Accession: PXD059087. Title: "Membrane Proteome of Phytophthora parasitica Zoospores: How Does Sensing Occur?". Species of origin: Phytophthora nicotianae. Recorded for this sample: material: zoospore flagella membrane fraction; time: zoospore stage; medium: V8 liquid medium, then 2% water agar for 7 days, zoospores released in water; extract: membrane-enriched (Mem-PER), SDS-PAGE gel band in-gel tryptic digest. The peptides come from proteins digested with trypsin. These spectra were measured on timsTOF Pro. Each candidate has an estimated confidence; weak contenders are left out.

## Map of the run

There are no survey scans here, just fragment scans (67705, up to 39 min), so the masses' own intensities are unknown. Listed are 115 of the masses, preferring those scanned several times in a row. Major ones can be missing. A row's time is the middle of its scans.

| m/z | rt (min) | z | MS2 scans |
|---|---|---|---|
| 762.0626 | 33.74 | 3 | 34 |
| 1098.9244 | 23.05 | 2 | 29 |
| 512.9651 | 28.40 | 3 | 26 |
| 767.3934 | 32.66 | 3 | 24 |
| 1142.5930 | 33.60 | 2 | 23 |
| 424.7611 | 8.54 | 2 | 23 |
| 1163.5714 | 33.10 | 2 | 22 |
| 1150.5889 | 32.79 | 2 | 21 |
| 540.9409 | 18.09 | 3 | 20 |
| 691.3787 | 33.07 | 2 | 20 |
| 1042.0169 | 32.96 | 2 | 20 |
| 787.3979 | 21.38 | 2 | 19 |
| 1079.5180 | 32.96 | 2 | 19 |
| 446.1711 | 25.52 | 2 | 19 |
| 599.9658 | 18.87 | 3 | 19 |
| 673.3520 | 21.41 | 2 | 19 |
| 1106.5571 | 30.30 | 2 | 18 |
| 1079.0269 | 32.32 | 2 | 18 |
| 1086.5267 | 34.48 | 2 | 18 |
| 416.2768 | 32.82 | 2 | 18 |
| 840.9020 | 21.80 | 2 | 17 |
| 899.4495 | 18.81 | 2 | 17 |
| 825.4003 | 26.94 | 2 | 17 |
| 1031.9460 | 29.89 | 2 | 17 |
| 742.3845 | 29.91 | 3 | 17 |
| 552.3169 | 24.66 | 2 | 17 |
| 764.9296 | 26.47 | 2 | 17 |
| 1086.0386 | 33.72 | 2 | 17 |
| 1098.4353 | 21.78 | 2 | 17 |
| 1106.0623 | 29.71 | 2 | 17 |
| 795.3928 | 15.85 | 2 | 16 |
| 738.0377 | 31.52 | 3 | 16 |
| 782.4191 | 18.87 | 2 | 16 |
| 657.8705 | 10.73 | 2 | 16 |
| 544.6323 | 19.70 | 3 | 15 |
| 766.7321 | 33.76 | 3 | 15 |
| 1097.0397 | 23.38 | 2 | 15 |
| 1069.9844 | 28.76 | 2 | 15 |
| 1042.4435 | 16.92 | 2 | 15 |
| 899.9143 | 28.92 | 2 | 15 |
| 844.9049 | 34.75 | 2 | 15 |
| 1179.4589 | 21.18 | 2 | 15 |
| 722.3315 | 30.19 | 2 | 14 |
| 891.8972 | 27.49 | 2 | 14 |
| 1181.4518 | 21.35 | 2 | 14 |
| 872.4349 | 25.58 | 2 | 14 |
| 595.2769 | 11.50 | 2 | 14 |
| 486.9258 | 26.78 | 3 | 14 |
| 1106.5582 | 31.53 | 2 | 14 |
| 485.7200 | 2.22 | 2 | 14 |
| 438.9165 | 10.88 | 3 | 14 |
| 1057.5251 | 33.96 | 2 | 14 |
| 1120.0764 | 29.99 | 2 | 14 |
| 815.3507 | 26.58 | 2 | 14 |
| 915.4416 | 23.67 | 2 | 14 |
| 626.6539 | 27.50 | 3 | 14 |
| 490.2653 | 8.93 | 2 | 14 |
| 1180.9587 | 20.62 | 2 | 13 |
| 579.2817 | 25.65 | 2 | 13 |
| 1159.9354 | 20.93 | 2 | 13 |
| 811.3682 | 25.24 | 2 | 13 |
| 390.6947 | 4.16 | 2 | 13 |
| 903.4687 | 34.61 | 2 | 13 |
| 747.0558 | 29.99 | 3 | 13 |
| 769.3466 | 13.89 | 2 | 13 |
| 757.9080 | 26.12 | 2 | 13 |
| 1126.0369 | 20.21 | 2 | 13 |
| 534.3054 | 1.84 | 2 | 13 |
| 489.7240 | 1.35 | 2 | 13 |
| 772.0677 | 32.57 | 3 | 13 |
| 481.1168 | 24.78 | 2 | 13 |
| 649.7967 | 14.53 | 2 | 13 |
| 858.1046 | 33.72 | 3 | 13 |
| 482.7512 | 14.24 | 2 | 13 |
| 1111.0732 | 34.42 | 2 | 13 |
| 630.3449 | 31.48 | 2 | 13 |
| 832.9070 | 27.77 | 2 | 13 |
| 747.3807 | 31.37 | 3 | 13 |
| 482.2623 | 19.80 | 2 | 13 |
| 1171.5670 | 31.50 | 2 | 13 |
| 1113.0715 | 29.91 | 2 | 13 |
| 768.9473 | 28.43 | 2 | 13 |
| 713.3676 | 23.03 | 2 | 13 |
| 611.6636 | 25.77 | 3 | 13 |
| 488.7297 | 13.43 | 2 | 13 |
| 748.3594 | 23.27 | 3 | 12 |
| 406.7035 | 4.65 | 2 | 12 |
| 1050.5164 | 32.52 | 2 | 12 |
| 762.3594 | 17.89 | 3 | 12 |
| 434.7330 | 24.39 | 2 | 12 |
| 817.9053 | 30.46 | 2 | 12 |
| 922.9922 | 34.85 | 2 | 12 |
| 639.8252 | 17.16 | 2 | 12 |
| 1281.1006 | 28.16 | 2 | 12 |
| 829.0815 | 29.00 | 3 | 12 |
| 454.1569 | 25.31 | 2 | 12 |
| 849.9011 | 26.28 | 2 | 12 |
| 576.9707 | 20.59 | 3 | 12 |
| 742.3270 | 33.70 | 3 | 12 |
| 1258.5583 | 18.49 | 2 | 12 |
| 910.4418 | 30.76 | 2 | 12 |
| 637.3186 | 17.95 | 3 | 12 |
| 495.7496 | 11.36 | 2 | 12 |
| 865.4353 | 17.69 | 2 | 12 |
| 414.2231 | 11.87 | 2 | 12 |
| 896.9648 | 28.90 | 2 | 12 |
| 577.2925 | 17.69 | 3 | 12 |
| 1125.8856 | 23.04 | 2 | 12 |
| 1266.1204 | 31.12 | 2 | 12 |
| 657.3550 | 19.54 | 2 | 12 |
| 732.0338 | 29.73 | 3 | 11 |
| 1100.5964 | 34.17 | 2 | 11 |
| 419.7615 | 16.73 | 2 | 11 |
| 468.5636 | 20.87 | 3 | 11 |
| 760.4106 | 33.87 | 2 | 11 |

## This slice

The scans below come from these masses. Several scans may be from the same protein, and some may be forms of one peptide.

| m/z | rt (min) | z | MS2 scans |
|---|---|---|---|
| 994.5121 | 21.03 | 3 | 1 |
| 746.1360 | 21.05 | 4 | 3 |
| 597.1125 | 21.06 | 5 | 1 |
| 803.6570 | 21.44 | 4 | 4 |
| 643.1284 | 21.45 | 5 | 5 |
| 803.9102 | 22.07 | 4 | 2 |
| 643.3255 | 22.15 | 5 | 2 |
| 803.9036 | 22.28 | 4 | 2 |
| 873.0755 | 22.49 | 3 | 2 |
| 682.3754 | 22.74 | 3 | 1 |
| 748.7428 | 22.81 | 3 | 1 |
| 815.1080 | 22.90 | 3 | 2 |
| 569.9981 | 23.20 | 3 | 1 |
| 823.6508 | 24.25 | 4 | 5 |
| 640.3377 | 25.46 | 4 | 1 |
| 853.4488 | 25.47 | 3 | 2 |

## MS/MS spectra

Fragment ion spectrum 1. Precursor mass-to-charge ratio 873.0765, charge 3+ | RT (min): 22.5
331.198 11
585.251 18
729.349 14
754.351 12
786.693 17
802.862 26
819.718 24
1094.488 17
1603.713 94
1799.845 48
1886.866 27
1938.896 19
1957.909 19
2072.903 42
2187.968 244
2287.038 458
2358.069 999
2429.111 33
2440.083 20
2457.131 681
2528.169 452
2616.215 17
Candidate: TESQHADAQAQHAEVPVSADDVAVAA
Chance of being right: 90%
Competing matches: none in contention
From: Uncharacterized protein (AM587_10017260, W2L534)
Annotated peaks: 331.198 (y4+); 1603.713 (b15+); 1799.845 (b17+ +PV); 1886.866 (b18+ +S); 1957.909 (b19+ +A); 2187.968 (b21+ +DD); 1094.488 (b21++); 2287.038 (b22+ +V); 2358.069 (b23+ +A); 2457.131 (b24+ +V); 2528.169 (b25+ +A); 2440.083 (b24-NH3+); 585.251 (PVSADD internal)

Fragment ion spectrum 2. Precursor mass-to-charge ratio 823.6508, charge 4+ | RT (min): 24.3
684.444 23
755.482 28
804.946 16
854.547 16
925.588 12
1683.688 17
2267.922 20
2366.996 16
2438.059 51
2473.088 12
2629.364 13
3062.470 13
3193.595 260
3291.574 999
Candidate: TES(ph)QHADAQAQHAEVPVSADDVAVAAIKPQK
Chance of being right: 35%
Competing matches: T(ph)ESQHADAQAQHAEVPVSADDVAVAAIKPQK (confidence 20%)
From: Uncharacterized protein (AM587_10017260, W2L534), if the peptide is right
Annotated peaks under the best match: 684.444 (y6+); 755.482 (y7+ +A); 854.547 (y8+ +V); 925.588 (y9+ +A); 804.946 (y16++); 2629.364 (y26+); 1683.688 (b15+); 2267.922 (b21+); 2366.996 (b22+ +V); 2438.059 (b23+ +A); 3291.574 (precursor+)

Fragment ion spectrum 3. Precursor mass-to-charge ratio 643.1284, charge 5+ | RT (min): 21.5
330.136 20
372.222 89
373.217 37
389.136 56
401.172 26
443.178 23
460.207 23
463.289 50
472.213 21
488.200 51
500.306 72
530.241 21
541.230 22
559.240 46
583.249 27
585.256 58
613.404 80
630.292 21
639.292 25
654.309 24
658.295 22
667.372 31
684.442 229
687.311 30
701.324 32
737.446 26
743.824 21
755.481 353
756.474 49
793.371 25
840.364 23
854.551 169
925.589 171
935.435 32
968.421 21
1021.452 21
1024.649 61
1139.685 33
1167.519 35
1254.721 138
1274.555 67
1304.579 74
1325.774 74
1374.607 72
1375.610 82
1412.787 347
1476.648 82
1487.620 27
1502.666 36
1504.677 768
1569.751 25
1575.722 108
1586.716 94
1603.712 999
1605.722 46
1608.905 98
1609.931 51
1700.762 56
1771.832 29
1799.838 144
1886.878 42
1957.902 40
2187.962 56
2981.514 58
Compared with scan 1, this peptide measures about 594.40 Da heavier. Recurring here: scan 1's b15+, b17+, b18+, b19+ and b21+. Shifted by that mass: scan 1's y4+ to 925.589 (y9+ here).
Candidate: TESQHADAQAQHAEVPVSADDVAVAAIKPQK
Chance of being right: 99%
Competing matches: none in contention
From: Uncharacterized protein (AM587_10017260, W2L534)
Annotated peaks: 372.222 (y3+ +PQK); 613.404 (y5+ +IK); 684.442 (y6+ +A); 755.481 (y7+ +A); 854.551 (y8+ +V); 925.589 (y9+ +A); 463.289 (y9++); 1024.649 (y10+ +V); 1139.685 (y11+ +D); 1254.721 (y12+ +D); 1412.787 (y14+ +SA); 1608.905 (y16+ +PV); 2981.514 (y29+); 583.249 (b5+); 840.364 (b8+ +ADA); 968.421 (b9+ +Q); 1167.519 (b11+ +AQ); 1304.579 (b12+ +H); 1375.610 (b13+ +A); 1603.712 (b15+ +EV); 1700.762 (b16+ +P); 1799.838 (b17+ +V); 1886.878 (b18+ +S); 1957.902 (b19+ +A); 2187.962 (b21+ +DD); 1021.452 (b10-H2O+); 1487.620 (b14-NH3+); 743.824 (b14-H2O++); 935.435 (b18-NH3++); 1575.722 (a15+); 401.172 (ADDV internal); 585.256 (PVSADD internal)

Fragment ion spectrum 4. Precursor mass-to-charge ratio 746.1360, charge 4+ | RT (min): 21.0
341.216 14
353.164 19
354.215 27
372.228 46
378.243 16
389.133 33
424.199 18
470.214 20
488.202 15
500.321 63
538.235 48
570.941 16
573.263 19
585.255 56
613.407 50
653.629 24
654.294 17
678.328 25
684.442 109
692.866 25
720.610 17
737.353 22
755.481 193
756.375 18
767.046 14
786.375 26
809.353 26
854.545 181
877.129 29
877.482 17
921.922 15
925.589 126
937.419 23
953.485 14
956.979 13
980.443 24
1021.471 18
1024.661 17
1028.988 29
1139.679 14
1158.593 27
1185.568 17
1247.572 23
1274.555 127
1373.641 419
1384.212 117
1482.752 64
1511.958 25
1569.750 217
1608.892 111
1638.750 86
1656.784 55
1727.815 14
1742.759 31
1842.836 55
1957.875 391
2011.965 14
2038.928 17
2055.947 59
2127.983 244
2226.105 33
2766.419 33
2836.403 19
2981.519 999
Relative to scan 3, this peptide measures about 230.09 Da lighter. The peaks in common include scan 3's y5+, y6+, y7+, y8+, y9+, y10+, y11+ and y16+. Shifted by that mass: that scan's b5+ to 353.164 (b3+ here), b11+ to 937.419 (b9+ here), b15+ to 1373.641 (b13+ here), b17+ to 1569.750 (b15+ here), b18+ to 1656.784 (b16+ here).
Candidate: SQHADAQAQHAEVPVSADDVAVAAIKPQK
Chance of being right: 99%
Competing matches: none in contention
From: Uncharacterized protein (AM587_10017260, W2L534)
Annotated peaks: 372.228 (y3+ +PQK); 500.321 (y4+ +K); 613.407 (y5+ +I); 684.442 (y6+ +A); 755.481 (y7+ +A); 378.243 (y7++); 854.545 (y8+ +V); 925.589 (y9+ +A); 1024.661 (y10+ +V); 1139.679 (y11+ +D); 1608.892 (y16+); 877.129 (y26+++); 2766.419 (y27+ +H); 353.164 (b3+ +SQH); 424.199 (b4+ +A); 809.353 (b8+); 937.419 (b9+ +Q); 573.263 (b11++ +HA); 1274.555 (b12+ +E); 1373.641 (b13+ +V); 1569.750 (b15+ +PV); 1656.784 (b16+ +S); 1727.815 (b17+ +A); 1842.836 (b18+ +D); 921.922 (b18++); 1957.875 (b19+ +D); 1028.988 (b20++ +V); 2127.983 (b21+ +A); 354.215 (y3-H2O+); 1638.750 (b16-H2O+); 2038.928 (b20-H2O+); 2981.519 (precursor+); 389.133 (SADD internal); 585.255 (PVSADD internal)

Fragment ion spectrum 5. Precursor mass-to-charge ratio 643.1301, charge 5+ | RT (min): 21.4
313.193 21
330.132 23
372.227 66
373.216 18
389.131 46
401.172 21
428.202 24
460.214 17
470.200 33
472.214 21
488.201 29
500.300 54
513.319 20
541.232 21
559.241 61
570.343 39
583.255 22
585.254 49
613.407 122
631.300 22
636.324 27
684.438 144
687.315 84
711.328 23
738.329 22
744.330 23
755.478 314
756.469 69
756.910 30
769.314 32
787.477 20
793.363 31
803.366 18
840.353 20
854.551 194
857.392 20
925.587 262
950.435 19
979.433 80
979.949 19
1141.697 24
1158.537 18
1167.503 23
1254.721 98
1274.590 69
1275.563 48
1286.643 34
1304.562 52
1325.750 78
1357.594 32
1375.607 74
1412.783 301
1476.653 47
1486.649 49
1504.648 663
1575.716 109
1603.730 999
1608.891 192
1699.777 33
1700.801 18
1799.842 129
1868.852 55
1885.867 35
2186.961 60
The same precursor as scan 3 and at about the same time. Recurring here: that scan's y5+, y6+, y7+, y8+, y9+, y12+, y14+ and y16+.
Candidate: TESQHADAQAQHAEVPVSADDVAVAAIKPQK
Chance of being right: 99%
Competing matches: none in contention
From: Uncharacterized protein (AM587_10017260, W2L534)
Annotated peaks: 372.227 (y3+ +PQK); 613.407 (y5+ +IK); 684.438 (y6+ +A); 755.478 (y7+ +A); 854.551 (y8+ +V); 925.587 (y9+ +A); 570.343 (y11++ +DV); 1254.721 (y12+ +D); 1325.750 (y13+ +A); 1412.783 (y14+ +S); 1608.891 (y16+ +PV); 583.255 (b5+); 769.314 (b7+ +AD); 840.353 (b8+ +A); 1167.503 (b11+ +QAQ); 1304.562 (b12+ +H); 1375.607 (b13+ +A); 1504.648 (b14+ +E); 1603.730 (b15+ +V); 1799.842 (b17+ +PV); 1357.594 (b13-H2O+); 1486.649 (b14-H2O+); 793.363 (b15-H2O++); 1868.852 (b18-H2O+); 1476.653 (a14+); 1575.716 (a15+); 330.132 (DDV internal); 389.131 (SADD internal); 401.172 (ADDV internal); 585.254 (PVSADD internal)

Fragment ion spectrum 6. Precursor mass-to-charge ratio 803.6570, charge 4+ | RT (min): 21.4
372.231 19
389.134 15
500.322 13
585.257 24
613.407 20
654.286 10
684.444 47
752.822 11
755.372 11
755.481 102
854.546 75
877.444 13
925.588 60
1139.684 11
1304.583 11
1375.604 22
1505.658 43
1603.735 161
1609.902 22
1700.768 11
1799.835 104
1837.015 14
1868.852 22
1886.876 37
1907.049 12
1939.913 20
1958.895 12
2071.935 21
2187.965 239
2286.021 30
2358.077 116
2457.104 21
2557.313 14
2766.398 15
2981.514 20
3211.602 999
The same neutral mass as scan 3, in a different charge state and at about the same time. Recurring here: that scan's y3+, y5+, y6+, y7+, y8+, y9+, y11+ and y29+.
Candidate: TESQHADAQAQHAEVPVSADDVAVAAIKPQK
Chance of being right: 99%
Competing matches: none in contention
From: Uncharacterized protein (AM587_10017260, W2L534)
Annotated peaks: 372.231 (y3+ +PQK); 500.322 (y4+ +K); 613.407 (y5+ +I); 684.444 (y6+ +A); 755.481 (y7+ +A); 854.546 (y8+ +V); 925.588 (y9+ +A); 1139.684 (y11+ +DV); 1837.015 (y18+); 2766.398 (y27+); 2981.514 (y29+ +SQ); 654.286 (b6+); 1304.583 (b12+); 1375.604 (b13+ +A); 752.822 (b14++ +E); 1603.735 (b15+ +V); 1700.768 (b16+ +P); 1799.835 (b17+ +V); 1886.876 (b18+ +S); 2187.965 (b21+ +ADD); 2358.077 (b23+ +VA); 1868.852 (b18-H2O+); 1939.913 (b19-H2O+); 3211.602 (precursor+); 389.134 (SADD internal); 585.257 (PVSADD internal)

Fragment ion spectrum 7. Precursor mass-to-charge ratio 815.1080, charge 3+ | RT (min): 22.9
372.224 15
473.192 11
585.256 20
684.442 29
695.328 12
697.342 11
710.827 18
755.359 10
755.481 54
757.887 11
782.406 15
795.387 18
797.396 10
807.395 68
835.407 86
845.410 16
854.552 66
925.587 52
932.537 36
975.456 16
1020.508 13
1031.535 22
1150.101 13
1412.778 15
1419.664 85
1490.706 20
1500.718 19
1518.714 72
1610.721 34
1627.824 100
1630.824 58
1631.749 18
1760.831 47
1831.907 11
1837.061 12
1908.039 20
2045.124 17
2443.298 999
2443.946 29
Compared with scan 4, this peptide measures about 538.21 Da lighter. Shared peaks include that scan's y3+, y6+, y7+, y8+ and y9+. Shifted by that mass: scan 4's b15+ to 1031.535 (b10+ here), b19+ to 1419.664 (b14+ here).
Candidate: AQAQHAEVPVSADDVAVAAIKPQK
Chance of being right: 90%
Competing matches: none in contention
From: Uncharacterized protein (AM587_10017260, W2L534)
Annotated peaks: 372.224 (y3+ +PQK); 684.442 (y6+ +AIK); 755.481 (y7+ +A); 854.552 (y8+ +V); 925.587 (y9+ +A); 1412.778 (y14+); 1908.039 (y19+); 2045.124 (y20+ +H); 835.407 (b8+); 1031.535 (b10+ +PV); 1419.664 (b14+); 1518.714 (b15+ +V); 795.387 (b16++ +A); 1500.718 (b15-H2O+); 2443.298 (precursor+); 585.256 (PVSADD internal)

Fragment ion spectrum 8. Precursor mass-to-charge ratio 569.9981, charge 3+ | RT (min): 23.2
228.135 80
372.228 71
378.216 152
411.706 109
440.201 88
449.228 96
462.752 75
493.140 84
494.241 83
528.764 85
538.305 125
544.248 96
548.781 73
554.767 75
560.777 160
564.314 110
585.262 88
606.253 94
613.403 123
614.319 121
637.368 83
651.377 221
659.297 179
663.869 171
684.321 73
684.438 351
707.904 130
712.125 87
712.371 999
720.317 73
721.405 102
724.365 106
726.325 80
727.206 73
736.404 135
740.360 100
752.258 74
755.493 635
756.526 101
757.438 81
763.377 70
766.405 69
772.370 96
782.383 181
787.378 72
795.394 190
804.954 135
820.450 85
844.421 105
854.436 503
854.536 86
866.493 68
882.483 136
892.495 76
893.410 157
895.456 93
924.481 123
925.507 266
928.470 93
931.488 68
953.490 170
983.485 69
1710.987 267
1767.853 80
Relative to scan 7, the neutral mass is about 735.33 Da lighter. The peaks in common include that scan's y3+, y6+ and y8+. Moved by the same mass: that scan's b14+ to 684.321 (b7+ here).
Candidate: VPVSADDVAVAAIKPQK
Chance of being right: 70%
Competing matches: none in contention
From: Uncharacterized protein (AM587_10017260, W2L534), if the peptide is right
Annotated peaks: 372.228 (y3+ +PQK); 613.403 (y5+ +IK); 684.438 (y6+ +A); 854.536 (y8+ +VA); 804.954 (y16++); 684.321 (b7+); 854.436 (b9+ +VA); 953.490 (b10+ +V); 564.314 (precursor-NH3+++)

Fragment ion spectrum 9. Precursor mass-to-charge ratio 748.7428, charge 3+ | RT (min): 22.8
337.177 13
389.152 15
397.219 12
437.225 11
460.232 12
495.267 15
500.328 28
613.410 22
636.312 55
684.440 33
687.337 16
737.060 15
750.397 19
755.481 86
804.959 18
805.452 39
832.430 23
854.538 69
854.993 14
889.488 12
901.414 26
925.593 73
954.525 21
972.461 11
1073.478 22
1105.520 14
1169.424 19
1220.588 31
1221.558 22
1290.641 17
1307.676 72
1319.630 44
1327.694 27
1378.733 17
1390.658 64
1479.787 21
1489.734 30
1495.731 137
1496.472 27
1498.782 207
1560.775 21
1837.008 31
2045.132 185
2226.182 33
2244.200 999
Compared with scan 7, the neutral mass is about 199.10 Da lighter. Recurring here: scan 7's y6+, y7+, y8+, y9+ and y20+. Moved by the same mass: scan 7's b8+ to 636.312 (b6+ here), b10+ to 832.430 (b8+ here), b15+ to 1319.630 (b13+ here).
Candidate: AQHAEVPVSADDVAVAAIKPQK
Chance of being right: 99%
Competing matches: none in contention
From: Uncharacterized protein (AM587_10017260, W2L534)
Annotated peaks: 500.328 (y4+); 613.410 (y5+ +I); 684.440 (y6+ +A); 755.481 (y7+ +A); 854.538 (y8+ +V); 925.593 (y9+ +A); 804.959 (y16++); 1837.008 (y18+ +EV); 954.525 (y19++ +A); 2045.132 (y20+ +H); 636.312 (b6+); 832.430 (b8+ +PV); 460.232 (b9++ +S); 1105.520 (b11+ +AD); 1319.630 (b13+ +DV); 1390.658 (b14+ +A); 1489.734 (b15+ +V); 1560.775 (b16+ +A); 2244.200 (precursor+)

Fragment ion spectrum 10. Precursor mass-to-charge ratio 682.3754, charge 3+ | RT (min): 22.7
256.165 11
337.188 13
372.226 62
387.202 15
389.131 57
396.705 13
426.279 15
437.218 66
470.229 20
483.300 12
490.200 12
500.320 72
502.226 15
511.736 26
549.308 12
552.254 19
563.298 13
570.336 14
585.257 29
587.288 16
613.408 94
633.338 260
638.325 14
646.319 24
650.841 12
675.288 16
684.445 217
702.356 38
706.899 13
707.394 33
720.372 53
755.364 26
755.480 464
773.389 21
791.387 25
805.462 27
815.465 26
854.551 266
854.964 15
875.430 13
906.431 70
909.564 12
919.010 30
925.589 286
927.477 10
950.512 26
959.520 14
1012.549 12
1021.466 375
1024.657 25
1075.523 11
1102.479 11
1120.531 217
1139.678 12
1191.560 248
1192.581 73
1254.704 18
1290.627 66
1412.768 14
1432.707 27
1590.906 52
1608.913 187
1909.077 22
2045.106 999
Relative to scan 9, the neutral mass is about 199.10 Da lighter. Recurring here: that scan's y4+, y5+, y6+, y7+, y8+ and y9+. Moved by the same mass: that scan's b6+ to 437.218 (b4+ here), b8+ to 633.338 (b6+ here), b11+ to 906.431 (b9+ here), b13+ to 1120.531 (b11+ here), b14+ to 1191.560 (b12+ here).
Candidate: HAEVPVSADDVAVAAIKPQK
Chance of being right: 99%
Competing matches: none in contention
From: Uncharacterized protein (AM587_10017260, W2L534)
Annotated peaks: 372.226 (y3+ +PQK); 500.320 (y4+ +K); 613.408 (y5+ +I); 684.445 (y6+ +A); 755.480 (y7+ +A); 854.551 (y8+ +V); 925.589 (y9+ +A); 1024.657 (y10+ +V); 1139.678 (y11+ +D); 570.336 (y11++); 1254.704 (y12+ +D); 1412.768 (y14+ +SA); 706.899 (y14++); 1608.913 (y16+ +PV); 919.010 (y18++ +EV); 437.218 (b4+); 633.338 (b6+ +PV); 720.372 (b7+ +S); 906.431 (b9+ +AD); 1021.466 (b10+ +D); 1120.531 (b11+ +V); 1191.560 (b12+ +A); 1290.627 (b13+ +V); 1432.707 (b15+ +AA); 773.389 (b16++ +I); 483.300 (y4-NH3+); 1590.906 (y16-H2O+); 702.356 (b7-H2O+); 387.202 (b8-H2O++); 502.226 (b10-H2O++); 587.288 (b12-H2O++); 2045.106 (precursor+); 256.165 (AAI internal); 389.131 (SADD internal); 470.229 (PVSAD internal); 585.257 (PVSADD internal)

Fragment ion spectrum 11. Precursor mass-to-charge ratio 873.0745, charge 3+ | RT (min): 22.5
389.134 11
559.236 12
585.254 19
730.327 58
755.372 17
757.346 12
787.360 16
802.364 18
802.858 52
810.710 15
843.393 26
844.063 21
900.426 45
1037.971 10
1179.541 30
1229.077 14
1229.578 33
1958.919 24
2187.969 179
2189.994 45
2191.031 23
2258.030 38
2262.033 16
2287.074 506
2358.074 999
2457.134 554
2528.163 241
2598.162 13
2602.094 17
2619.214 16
The same precursor as scan 1 and at about the same time. Recurring here: that scan's b21+, b23+, b24+ and b25+.
Candidate: TESQHADAQAQHAEVPVSADDVAVAA
Chance of being right: 60%
Competing matches: none in contention
From: Uncharacterized protein (AM587_10017260, W2L534), if the peptide is right
Annotated peaks: 802.364 (b15++); 900.426 (b17++ +PV); 2187.969 (b21+); 2358.074 (b23+ +VA); 1179.541 (b23++); 2457.134 (b24+ +V); 1229.077 (b24++); 2528.163 (b25+ +A); 389.134 (SADD internal); 585.254 (PVSADD internal); 1229.578 (b24++ isotope)

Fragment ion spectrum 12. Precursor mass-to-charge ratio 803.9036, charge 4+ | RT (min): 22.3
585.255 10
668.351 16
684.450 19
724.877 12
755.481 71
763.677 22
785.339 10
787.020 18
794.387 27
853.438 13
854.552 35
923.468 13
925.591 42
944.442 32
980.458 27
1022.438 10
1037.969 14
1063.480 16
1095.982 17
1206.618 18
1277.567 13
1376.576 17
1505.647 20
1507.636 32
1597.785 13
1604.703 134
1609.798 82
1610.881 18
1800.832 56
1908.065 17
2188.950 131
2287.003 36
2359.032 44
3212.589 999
Candidate: TESQHADAQ(deam)AQHAEVPVSADDVAVAAIKPQK
Chance of being right: 30%
Competing matches: TESQ(deam)HADAQAQHAEVPVSADDVAVAAIKPQK (confidence 25%); TESQHADAQAQ(deam)HAEVPVSADDVAVAAIKPQK (confidence 25%)
From: Uncharacterized protein (AM587_10017260, W2L534)
Annotated peaks under the best match: 684.450 (y6+); 755.481 (y7+ +A); 854.552 (y8+ +V); 925.591 (y9+ +A); 1908.065 (y19+); 1376.576 (b13+); 1505.647 (b14+ +E); 1604.703 (b15+ +V); 1800.832 (b17+ +PV); 944.442 (b18++ +S); 2188.950 (b21+ +ADD); 2359.032 (b23+ +VA); 787.020 (b23+++); 1022.438 (b10-H2O+); 3212.589 (precursor+); 585.255 (PVSADD internal)

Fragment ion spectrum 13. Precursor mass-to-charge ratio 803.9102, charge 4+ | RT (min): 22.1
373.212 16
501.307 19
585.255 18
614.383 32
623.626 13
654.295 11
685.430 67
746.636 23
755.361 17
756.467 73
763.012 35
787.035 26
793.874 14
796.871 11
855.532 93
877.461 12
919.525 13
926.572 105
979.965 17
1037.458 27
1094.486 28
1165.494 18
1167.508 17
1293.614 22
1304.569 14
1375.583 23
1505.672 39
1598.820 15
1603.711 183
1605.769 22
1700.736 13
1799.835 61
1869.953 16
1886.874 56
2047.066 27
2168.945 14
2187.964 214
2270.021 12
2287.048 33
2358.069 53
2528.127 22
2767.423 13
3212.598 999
Compared with scan 5, this peptide measures about 1.00 Da heavier. The peaks in common include scan 5's b11+, b12+, b13+, b15+ and b17+. Moved by the same mass: scan 5's y6+ to 685.430, y7+ to 756.467, y8+ to 855.532, y9+ to 926.572.
Candidate: TESQHADAQAQHAEVPVSADDVAVAAIKPQ(deam)K
Chance of being right: 70%
Competing matches: none in contention
From: Uncharacterized protein (AM587_10017260, W2L534), if the peptide is right
Annotated peaks: 373.212 (y3+ +PQ(deam)K); 501.307 (y4+ +K); 614.383 (y5+ +I); 685.430 (y6+ +A); 756.467 (y7+ +A); 855.532 (y8+ +V); 926.572 (y9+ +A); 877.461 (y26+++); 2767.423 (y27+ +H); 654.295 (b6+); 1167.508 (b11+); 1304.569 (b12+ +H); 1375.583 (b13+ +A); 1603.711 (b15+ +EV); 1799.835 (b17+ +PV); 1886.874 (b18+ +S); 2187.964 (b21+ +ADD); 1094.486 (b21++); 2287.048 (b22+ +V); 763.012 (b22+++); 2358.069 (b23+ +A); 2270.021 (b22-NH3+); 3212.598 (precursor+); 585.255 (PVSADD internal)

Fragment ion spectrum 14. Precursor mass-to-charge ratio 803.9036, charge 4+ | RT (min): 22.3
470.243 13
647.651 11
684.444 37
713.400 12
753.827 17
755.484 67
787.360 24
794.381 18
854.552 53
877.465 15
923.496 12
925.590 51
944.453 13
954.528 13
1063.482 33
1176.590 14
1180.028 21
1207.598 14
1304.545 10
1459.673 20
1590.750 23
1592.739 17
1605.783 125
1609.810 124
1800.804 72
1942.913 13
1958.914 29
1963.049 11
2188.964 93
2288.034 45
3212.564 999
Candidate: TESQHADAQ(deam)AQHAEVPVSADDVAVAAIKPQK
Chance of being right: 25%
Competing matches: TESQ(deam)HADAQAQHAEVPVSADDVAVAAIKPQK (confidence 25%); TESQHADAQAQ(deam)HAEVPVSADDVAVAAIKPQK (confidence 25%)
From: Uncharacterized protein (AM587_10017260, W2L534), if the peptide is right
Annotated peaks under the best match: 684.444 (y6+); 755.484 (y7+ +A); 854.552 (y8+ +V); 925.590 (y9+ +A); 954.528 (y19++); 877.465 (y26+++); 1800.804 (b17+); 944.453 (b18++ +S); 1958.914 (b19+ +A); 2188.964 (b21+ +DD); 2288.034 (b22+ +V); 1180.028 (b23++ +A)

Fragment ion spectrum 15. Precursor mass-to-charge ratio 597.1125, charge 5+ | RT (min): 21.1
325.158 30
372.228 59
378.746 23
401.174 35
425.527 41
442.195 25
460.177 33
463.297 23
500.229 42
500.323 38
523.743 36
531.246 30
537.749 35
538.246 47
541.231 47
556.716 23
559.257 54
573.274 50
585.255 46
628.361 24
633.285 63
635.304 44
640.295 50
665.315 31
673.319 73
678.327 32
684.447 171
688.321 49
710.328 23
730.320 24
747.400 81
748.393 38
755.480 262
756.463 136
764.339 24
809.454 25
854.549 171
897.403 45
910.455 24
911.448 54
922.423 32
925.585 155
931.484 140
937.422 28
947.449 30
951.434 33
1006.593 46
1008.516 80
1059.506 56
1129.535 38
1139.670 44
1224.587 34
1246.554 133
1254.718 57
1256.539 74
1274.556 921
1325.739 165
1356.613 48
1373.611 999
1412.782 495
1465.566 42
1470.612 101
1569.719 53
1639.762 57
Same neutral mass as scan 4, at another charge and at about the same time. Recurring here: scan 4's b15+, y3+, y4+, y6+, y7+, y8+, y9+ and y11+.
Candidate: SQHADAQAQHAEVPVSADDVAVAAIKPQK
Chance of being right: 99%
Competing matches: none in contention
From: Uncharacterized protein (AM587_10017260, W2L534)
Annotated peaks: 372.228 (y3+ +PQK); 500.323 (y4+ +K); 684.447 (y6+ +AI); 755.480 (y7+ +A); 854.549 (y8+ +V); 925.585 (y9+ +A); 463.297 (y9++); 1139.670 (y11+ +DV); 1254.718 (y12+ +D); 1325.739 (y13+ +A); 1412.782 (y14+ +S); 937.422 (b9+); 537.749 (b10++ +H); 1274.556 (b12+ +AE); 425.527 (b12+++); 1373.611 (b13+ +V); 1569.719 (b15+ +PV); 1256.539 (b12-H2O+); 1356.613 (b13-NH3+); 1639.762 (b16-NH3+); 325.158 (a3+); 1246.554 (a12+); 585.255 (PVSADD internal)

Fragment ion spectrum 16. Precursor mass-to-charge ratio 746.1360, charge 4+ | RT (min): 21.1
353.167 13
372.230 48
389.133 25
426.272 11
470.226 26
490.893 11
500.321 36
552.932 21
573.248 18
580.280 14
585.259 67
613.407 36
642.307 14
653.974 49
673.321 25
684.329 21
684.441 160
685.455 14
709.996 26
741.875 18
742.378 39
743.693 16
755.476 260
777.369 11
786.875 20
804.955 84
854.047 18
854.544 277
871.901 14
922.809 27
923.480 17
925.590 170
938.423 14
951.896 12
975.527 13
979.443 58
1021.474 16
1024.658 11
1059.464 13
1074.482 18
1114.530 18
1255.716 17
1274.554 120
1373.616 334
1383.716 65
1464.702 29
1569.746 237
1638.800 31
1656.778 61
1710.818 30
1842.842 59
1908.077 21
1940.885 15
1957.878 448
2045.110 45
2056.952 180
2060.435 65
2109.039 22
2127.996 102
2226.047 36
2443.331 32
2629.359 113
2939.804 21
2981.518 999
The same precursor as scan 4 and at about the same time. Shared peaks include scan 4's y3+, y4+, y5+, y6+, y7+, y8+, y9+ and y10+.
Candidate: SQHADAQAQHAEVPVSADDVAVAAIKPQK
Chance of being right: 99%
Competing matches: none in contention
From: Uncharacterized protein (AM587_10017260, W2L534)
Annotated peaks: 372.230 (y3+ +PQK); 500.321 (y4+ +K); 613.407 (y5+ +I); 684.441 (y6+ +A); 755.476 (y7+ +A); 854.544 (y8+ +V); 925.590 (y9+ +A); 1024.658 (y10+ +V); 804.955 (y16++); 1908.077 (y19+ +AEV); 2045.110 (y20+ +H); 2443.331 (y24+); 2629.359 (y26+ +AD); 1383.716 (y27++ +H); 922.809 (y27+++); 1074.482 (b10+); 573.248 (b11++ +A); 1274.554 (b12+ +E); 1373.616 (b13+ +V); 490.893 (b14+++ +P); 1569.746 (b15+ +V); 1656.778 (b16+ +S); 552.932 (b16+++); 1842.842 (b18+ +AD); 1957.878 (b19+ +D); 979.443 (b19++); 2056.952 (b20+ +V); 2127.996 (b21+ +A); 709.996 (b21+++); 741.875 (precursor-NH3++++); 2981.518 (precursor+); 389.133 (SADD internal); 470.226 (PVSAD internal)

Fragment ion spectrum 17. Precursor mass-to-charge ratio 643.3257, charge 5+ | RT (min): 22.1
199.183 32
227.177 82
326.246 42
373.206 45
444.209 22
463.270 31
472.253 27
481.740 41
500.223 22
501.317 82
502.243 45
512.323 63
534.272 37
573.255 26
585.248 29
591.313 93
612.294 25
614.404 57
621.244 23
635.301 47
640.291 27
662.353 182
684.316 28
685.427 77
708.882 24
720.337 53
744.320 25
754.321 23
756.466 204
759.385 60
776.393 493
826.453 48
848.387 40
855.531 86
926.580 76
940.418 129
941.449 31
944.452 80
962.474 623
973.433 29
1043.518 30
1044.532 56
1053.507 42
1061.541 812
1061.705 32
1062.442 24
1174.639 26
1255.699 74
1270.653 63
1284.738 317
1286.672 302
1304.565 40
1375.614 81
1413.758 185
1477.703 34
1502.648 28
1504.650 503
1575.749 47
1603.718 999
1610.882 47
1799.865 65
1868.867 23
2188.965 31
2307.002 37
Compared with scan 5, this peptide measures about 0.98 Da heavier. Recurring here: scan 5's b12+, b13+, b14+, b15+ and b17+. Moved by the same mass: that scan's y3+ to 373.206, y6+ to 685.427, y7+ to 756.466, y8+ to 855.531, y9+ to 926.580.
Candidate: TESQHADAQAQHAEVPVSADDVAVAAIKPQ(deam)K
Chance of being right: 60%
Competing matches: none in contention
From: Uncharacterized protein (AM587_10017260, W2L534), if the peptide is right
Annotated peaks: 373.206 (y3+ +PQ(deam)K); 685.427 (y6+ +AIK); 756.466 (y7+ +A); 855.531 (y8+ +V); 926.580 (y9+ +A); 1255.699 (y12+ +DDV); 1413.758 (y14+ +SA); 1304.565 (b12+); 1375.614 (b13+ +A); 1504.650 (b14+ +E); 1603.718 (b15+ +V); 1799.865 (b17+ +PV); 744.320 (b14-NH3++); 1868.867 (b18-H2O+)

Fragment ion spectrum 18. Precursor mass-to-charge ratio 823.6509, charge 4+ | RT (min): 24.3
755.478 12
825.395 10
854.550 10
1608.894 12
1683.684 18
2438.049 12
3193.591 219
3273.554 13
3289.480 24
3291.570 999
Candidate: TES(ph)QHADAQAQHAEVPVSADDVAVAAIKPQK
Chance of being right: 35%
Competing matches: T(ph)ESQHADAQAQHAEVPVSADDVAVAAIKPQK (confidence 20%)
From: Uncharacterized protein (AM587_10017260, W2L534), if the peptide is right
Annotated peaks under the best match: 755.478 (y7+); 854.550 (y8+ +V); 1608.894 (y16+); 1683.684 (b15+); 2438.049 (b23+); 3291.570 (precursor+)

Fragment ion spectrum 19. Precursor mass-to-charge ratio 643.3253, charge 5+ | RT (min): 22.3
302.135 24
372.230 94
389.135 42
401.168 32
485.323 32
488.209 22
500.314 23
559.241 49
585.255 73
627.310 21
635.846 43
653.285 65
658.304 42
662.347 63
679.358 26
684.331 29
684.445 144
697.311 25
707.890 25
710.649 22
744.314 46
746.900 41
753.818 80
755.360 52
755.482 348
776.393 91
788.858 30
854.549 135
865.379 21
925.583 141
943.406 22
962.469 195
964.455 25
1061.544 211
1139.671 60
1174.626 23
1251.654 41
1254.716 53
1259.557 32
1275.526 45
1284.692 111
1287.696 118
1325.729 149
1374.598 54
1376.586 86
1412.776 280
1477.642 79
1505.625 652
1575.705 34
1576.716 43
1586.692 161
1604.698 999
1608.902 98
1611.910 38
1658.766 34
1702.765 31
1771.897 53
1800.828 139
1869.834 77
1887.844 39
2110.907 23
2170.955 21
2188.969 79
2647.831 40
Candidate: TESQHADAQ(deam)AQHAEVPVSADDVAVAAIKPQK
Chance of being right: 35%
Competing matches: TESQ(deam)HADAQAQHAEVPVSADDVAVAAIKPQK (confidence 30%); TESQHADAQAQ(deam)HAEVPVSADDVAVAAIKPQK (confidence 30%)
From: Uncharacterized protein (AM587_10017260, W2L534)
Annotated peaks under the best match: 372.230 (y3+ +PQK); 500.314 (y4+ +K); 684.445 (y6+ +AI); 755.482 (y7+ +A); 854.549 (y8+ +V); 925.583 (y9+ +A); 1139.671 (y11+ +DV); 1254.716 (y12+ +D); 1325.729 (y13+ +A); 1412.776 (y14+ +S); 1608.902 (y16+ +PV); 653.285 (b12++); 1376.586 (b13+ +A); 1505.625 (b14+ +E); 1604.698 (b15+ +V); 1800.828 (b17+ +PV); 1887.844 (b18+ +S); 2188.969 (b21+ +ADD); 744.314 (b14-H2O++); 1586.692 (b15-H2O+); 1869.834 (b18-H2O+); 2170.955 (b21-H2O+); 1477.642 (a14+); 401.168 (ADDV internal); 585.255 (PVSADD internal)

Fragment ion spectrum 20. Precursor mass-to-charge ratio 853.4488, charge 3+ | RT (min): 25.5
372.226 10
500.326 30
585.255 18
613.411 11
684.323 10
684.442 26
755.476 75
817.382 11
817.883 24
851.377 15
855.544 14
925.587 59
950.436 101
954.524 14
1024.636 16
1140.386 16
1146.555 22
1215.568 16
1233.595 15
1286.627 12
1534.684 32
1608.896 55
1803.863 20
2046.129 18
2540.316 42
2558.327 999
Compared with scan 7, the neutral mass is about 115.02 Da heavier. Shared peaks include that scan's y3+, y6+, y7+ and y9+. Shifted by that mass: that scan's b8+ to 950.436 (b9+ here), b10+ to 1146.555 (b11+ here), b14+ to 1534.684 (b15+ here).
Candidate: DAQAQHAEVPVSADDVAVAAIKPQK
Chance of being right: 99%
Competing matches: none in contention
From: Uncharacterized protein (AM587_10017260, W2L534)
Annotated peaks: 372.226 (y3+ +PQK); 500.326 (y4+ +K); 613.411 (y5+ +I); 684.442 (y6+ +A); 755.476 (y7+ +A); 925.587 (y9+ +AV); 1024.636 (y10+ +V); 1608.896 (y16+); 954.524 (y19++ +AEV); 851.377 (b8+); 950.436 (b9+ +V); 1146.555 (b11+ +PV); 1233.595 (b12+ +S); 1534.684 (b15+ +ADD); 817.382 (b16++ +V); 1803.863 (b18+ +AV); 1215.568 (b12-H2O+); 1286.627 (b13-H2O+); 2558.327 (precursor+); 585.255 (PVSADD internal)

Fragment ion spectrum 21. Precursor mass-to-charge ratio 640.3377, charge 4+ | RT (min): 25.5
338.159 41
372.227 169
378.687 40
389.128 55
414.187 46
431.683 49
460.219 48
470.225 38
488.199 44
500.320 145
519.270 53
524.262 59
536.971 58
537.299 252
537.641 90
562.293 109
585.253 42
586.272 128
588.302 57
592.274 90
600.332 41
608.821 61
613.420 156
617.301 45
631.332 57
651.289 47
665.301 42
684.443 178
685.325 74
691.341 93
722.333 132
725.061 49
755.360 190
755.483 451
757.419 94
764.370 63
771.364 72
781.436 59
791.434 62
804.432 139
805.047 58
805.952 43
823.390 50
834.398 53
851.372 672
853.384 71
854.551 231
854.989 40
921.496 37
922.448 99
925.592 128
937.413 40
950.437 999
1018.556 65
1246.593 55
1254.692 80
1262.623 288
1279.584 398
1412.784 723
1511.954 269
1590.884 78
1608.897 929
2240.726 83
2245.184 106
Same neutral mass as scan 20, at another charge and at about the same time. The peaks in common include that scan's b8+, b9+, y3+, y4+, y6+, y7+, y9+ and y16+.
Candidate: DAQAQHAEVPVSADDVAVAAIKPQK
Chance of being right: 99%
Competing matches: none in contention
From: Uncharacterized protein (AM587_10017260, W2L534)
Annotated peaks: 372.227 (y3+ +PQK); 500.320 (y4+ +K); 684.443 (y6+ +AI); 755.483 (y7+ +A); 854.551 (y8+ +V); 925.592 (y9+ +A); 1254.692 (y12+ +DDV); 1412.784 (y14+ +SA); 1608.897 (y16+ +PV); 536.971 (y16+++); 725.061 (y21+++); 791.434 (y23+++ +QA); 651.289 (b6+); 722.333 (b7+ +A); 851.372 (b8+ +E); 950.437 (b9+ +V); 617.301 (b12++ +PVS); 1590.884 (y16-H2O+); 922.448 (a9+); 470.225 (PVSAD internal); 585.253 (PVSADD internal)

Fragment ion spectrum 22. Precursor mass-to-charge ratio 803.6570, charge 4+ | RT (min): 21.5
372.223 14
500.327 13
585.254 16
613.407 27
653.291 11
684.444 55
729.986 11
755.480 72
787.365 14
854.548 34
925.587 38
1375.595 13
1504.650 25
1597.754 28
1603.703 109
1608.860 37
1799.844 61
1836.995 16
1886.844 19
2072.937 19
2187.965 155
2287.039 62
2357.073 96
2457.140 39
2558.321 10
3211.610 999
Same precursor as scan 6 and at about the same time. Recurring here: that scan's y3+, y4+, y5+, y6+, y7+, y8+, y9+ and y18+.
Candidate: TESQHADAQAQHAEVPVSADDVAVAAIKPQK
Chance of being right: 99%
Competing matches: none in contention
From: Uncharacterized protein (AM587_10017260, W2L534)
Annotated peaks: 372.223 (y3+ +PQK); 500.327 (y4+ +K); 613.407 (y5+ +I); 684.444 (y6+ +A); 755.480 (y7+ +A); 854.548 (y8+ +V); 925.587 (y9+ +A); 1836.995 (y18+); 2558.321 (y25+); 1375.595 (b13+); 1504.650 (b14+ +E); 1603.703 (b15+ +V); 1799.844 (b17+ +PV); 1886.844 (b18+ +S); 2072.937 (b20+ +AD); 2187.965 (b21+ +D); 729.986 (b21+++); 2287.039 (b22+ +V); 2457.140 (b24+ +AV); 3211.610 (precursor+); 585.254 (PVSADD internal)

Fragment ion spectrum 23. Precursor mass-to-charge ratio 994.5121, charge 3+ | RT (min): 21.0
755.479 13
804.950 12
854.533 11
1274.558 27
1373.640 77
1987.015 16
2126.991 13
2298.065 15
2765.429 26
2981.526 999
Same neutral mass as scan 4, at another charge and at about the same time. Shared peaks include scan 4's b12+, b13+, y7+ and y8+.
Candidate: SQHADAQAQHAEVPVSADDVAVAAIKPQK
Chance of being right: 60%
Competing matches: none in contention
From: Uncharacterized protein (AM587_10017260, W2L534), if the peptide is right
Annotated peaks: 755.479 (y7+); 854.533 (y8+ +V); 804.950 (y16++); 1274.558 (b12+); 1373.640 (b13+ +V); 2298.065 (b23+); 2981.526 (precursor+)

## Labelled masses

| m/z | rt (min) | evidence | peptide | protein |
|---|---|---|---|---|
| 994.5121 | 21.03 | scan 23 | SQHADAQAQHAEVPVSADDVAVAAIKPQK (uncertain) | Uncharacterized protein (W2L534), if the peptide is right |
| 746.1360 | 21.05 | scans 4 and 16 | SQHADAQAQHAEVPVSADDVAVAAIKPQK | Uncharacterized protein (W2L534) |
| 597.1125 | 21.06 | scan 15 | SQHADAQAQHAEVPVSADDVAVAAIKPQK | Uncharacterized protein (W2L534) |
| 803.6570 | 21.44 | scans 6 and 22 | TESQHADAQAQHAEVPVSADDVAVAAIKPQK | Uncharacterized protein (W2L534) |
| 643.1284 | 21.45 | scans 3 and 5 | TESQHADAQAQHAEVPVSADDVAVAAIKPQK | Uncharacterized protein (W2L534) |
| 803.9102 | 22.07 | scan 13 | TESQHADAQAQHAEVPVSADDVAVAAIKPQ(deam)K (uncertain) | Uncharacterized protein (W2L534), if the peptide is right |
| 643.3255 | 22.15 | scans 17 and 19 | TESQHADAQAQHAEVPVSADDVAVAAIKPQ(deam)K (uncertain) | Uncharacterized protein (W2L534), if the peptide is right |
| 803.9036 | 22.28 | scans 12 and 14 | TESQHADAQ(deam)AQHAEVPVSADDVAVAAIKPQK (site uncertain) | Uncharacterized protein (W2L534) |
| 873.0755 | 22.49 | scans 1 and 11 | TESQHADAQAQHAEVPVSADDVAVAA | Uncharacterized protein (W2L534) |
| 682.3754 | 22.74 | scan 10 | HAEVPVSADDVAVAAIKPQK | Uncharacterized protein (W2L534) |
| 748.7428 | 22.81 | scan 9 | AQHAEVPVSADDVAVAAIKPQK | Uncharacterized protein (W2L534) |
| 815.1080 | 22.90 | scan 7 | AQAQHAEVPVSADDVAVAAIKPQK | Uncharacterized protein (W2L534) |
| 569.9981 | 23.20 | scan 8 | VPVSADDVAVAAIKPQK (uncertain) | Uncharacterized protein (W2L534), if the peptide is right |
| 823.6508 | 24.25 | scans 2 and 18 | TES(ph)QHADAQAQHAEVPVSADDVAVAAIKPQK (only a guess) | Uncharacterized protein (W2L534), if the peptide is right |
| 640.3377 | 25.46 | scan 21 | DAQAQHAEVPVSADDVAVAAIKPQK | Uncharacterized protein (W2L534) |
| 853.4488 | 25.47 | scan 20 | DAQAQHAEVPVSADDVAVAAIKPQK | Uncharacterized protein (W2L534) |

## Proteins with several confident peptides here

- Scans 1, 3, 4, 5, 6, 7, 9, 10, 12, 15, 16, 19, 20, 21 and 22: 7 peptides of Uncharacterized protein (AM587_10017260, W2L534). These scans cover residues 2-32 of its 126 residues. Scans 2, 8, 11, 13, 14, 17, 18 and 23 may belong here too.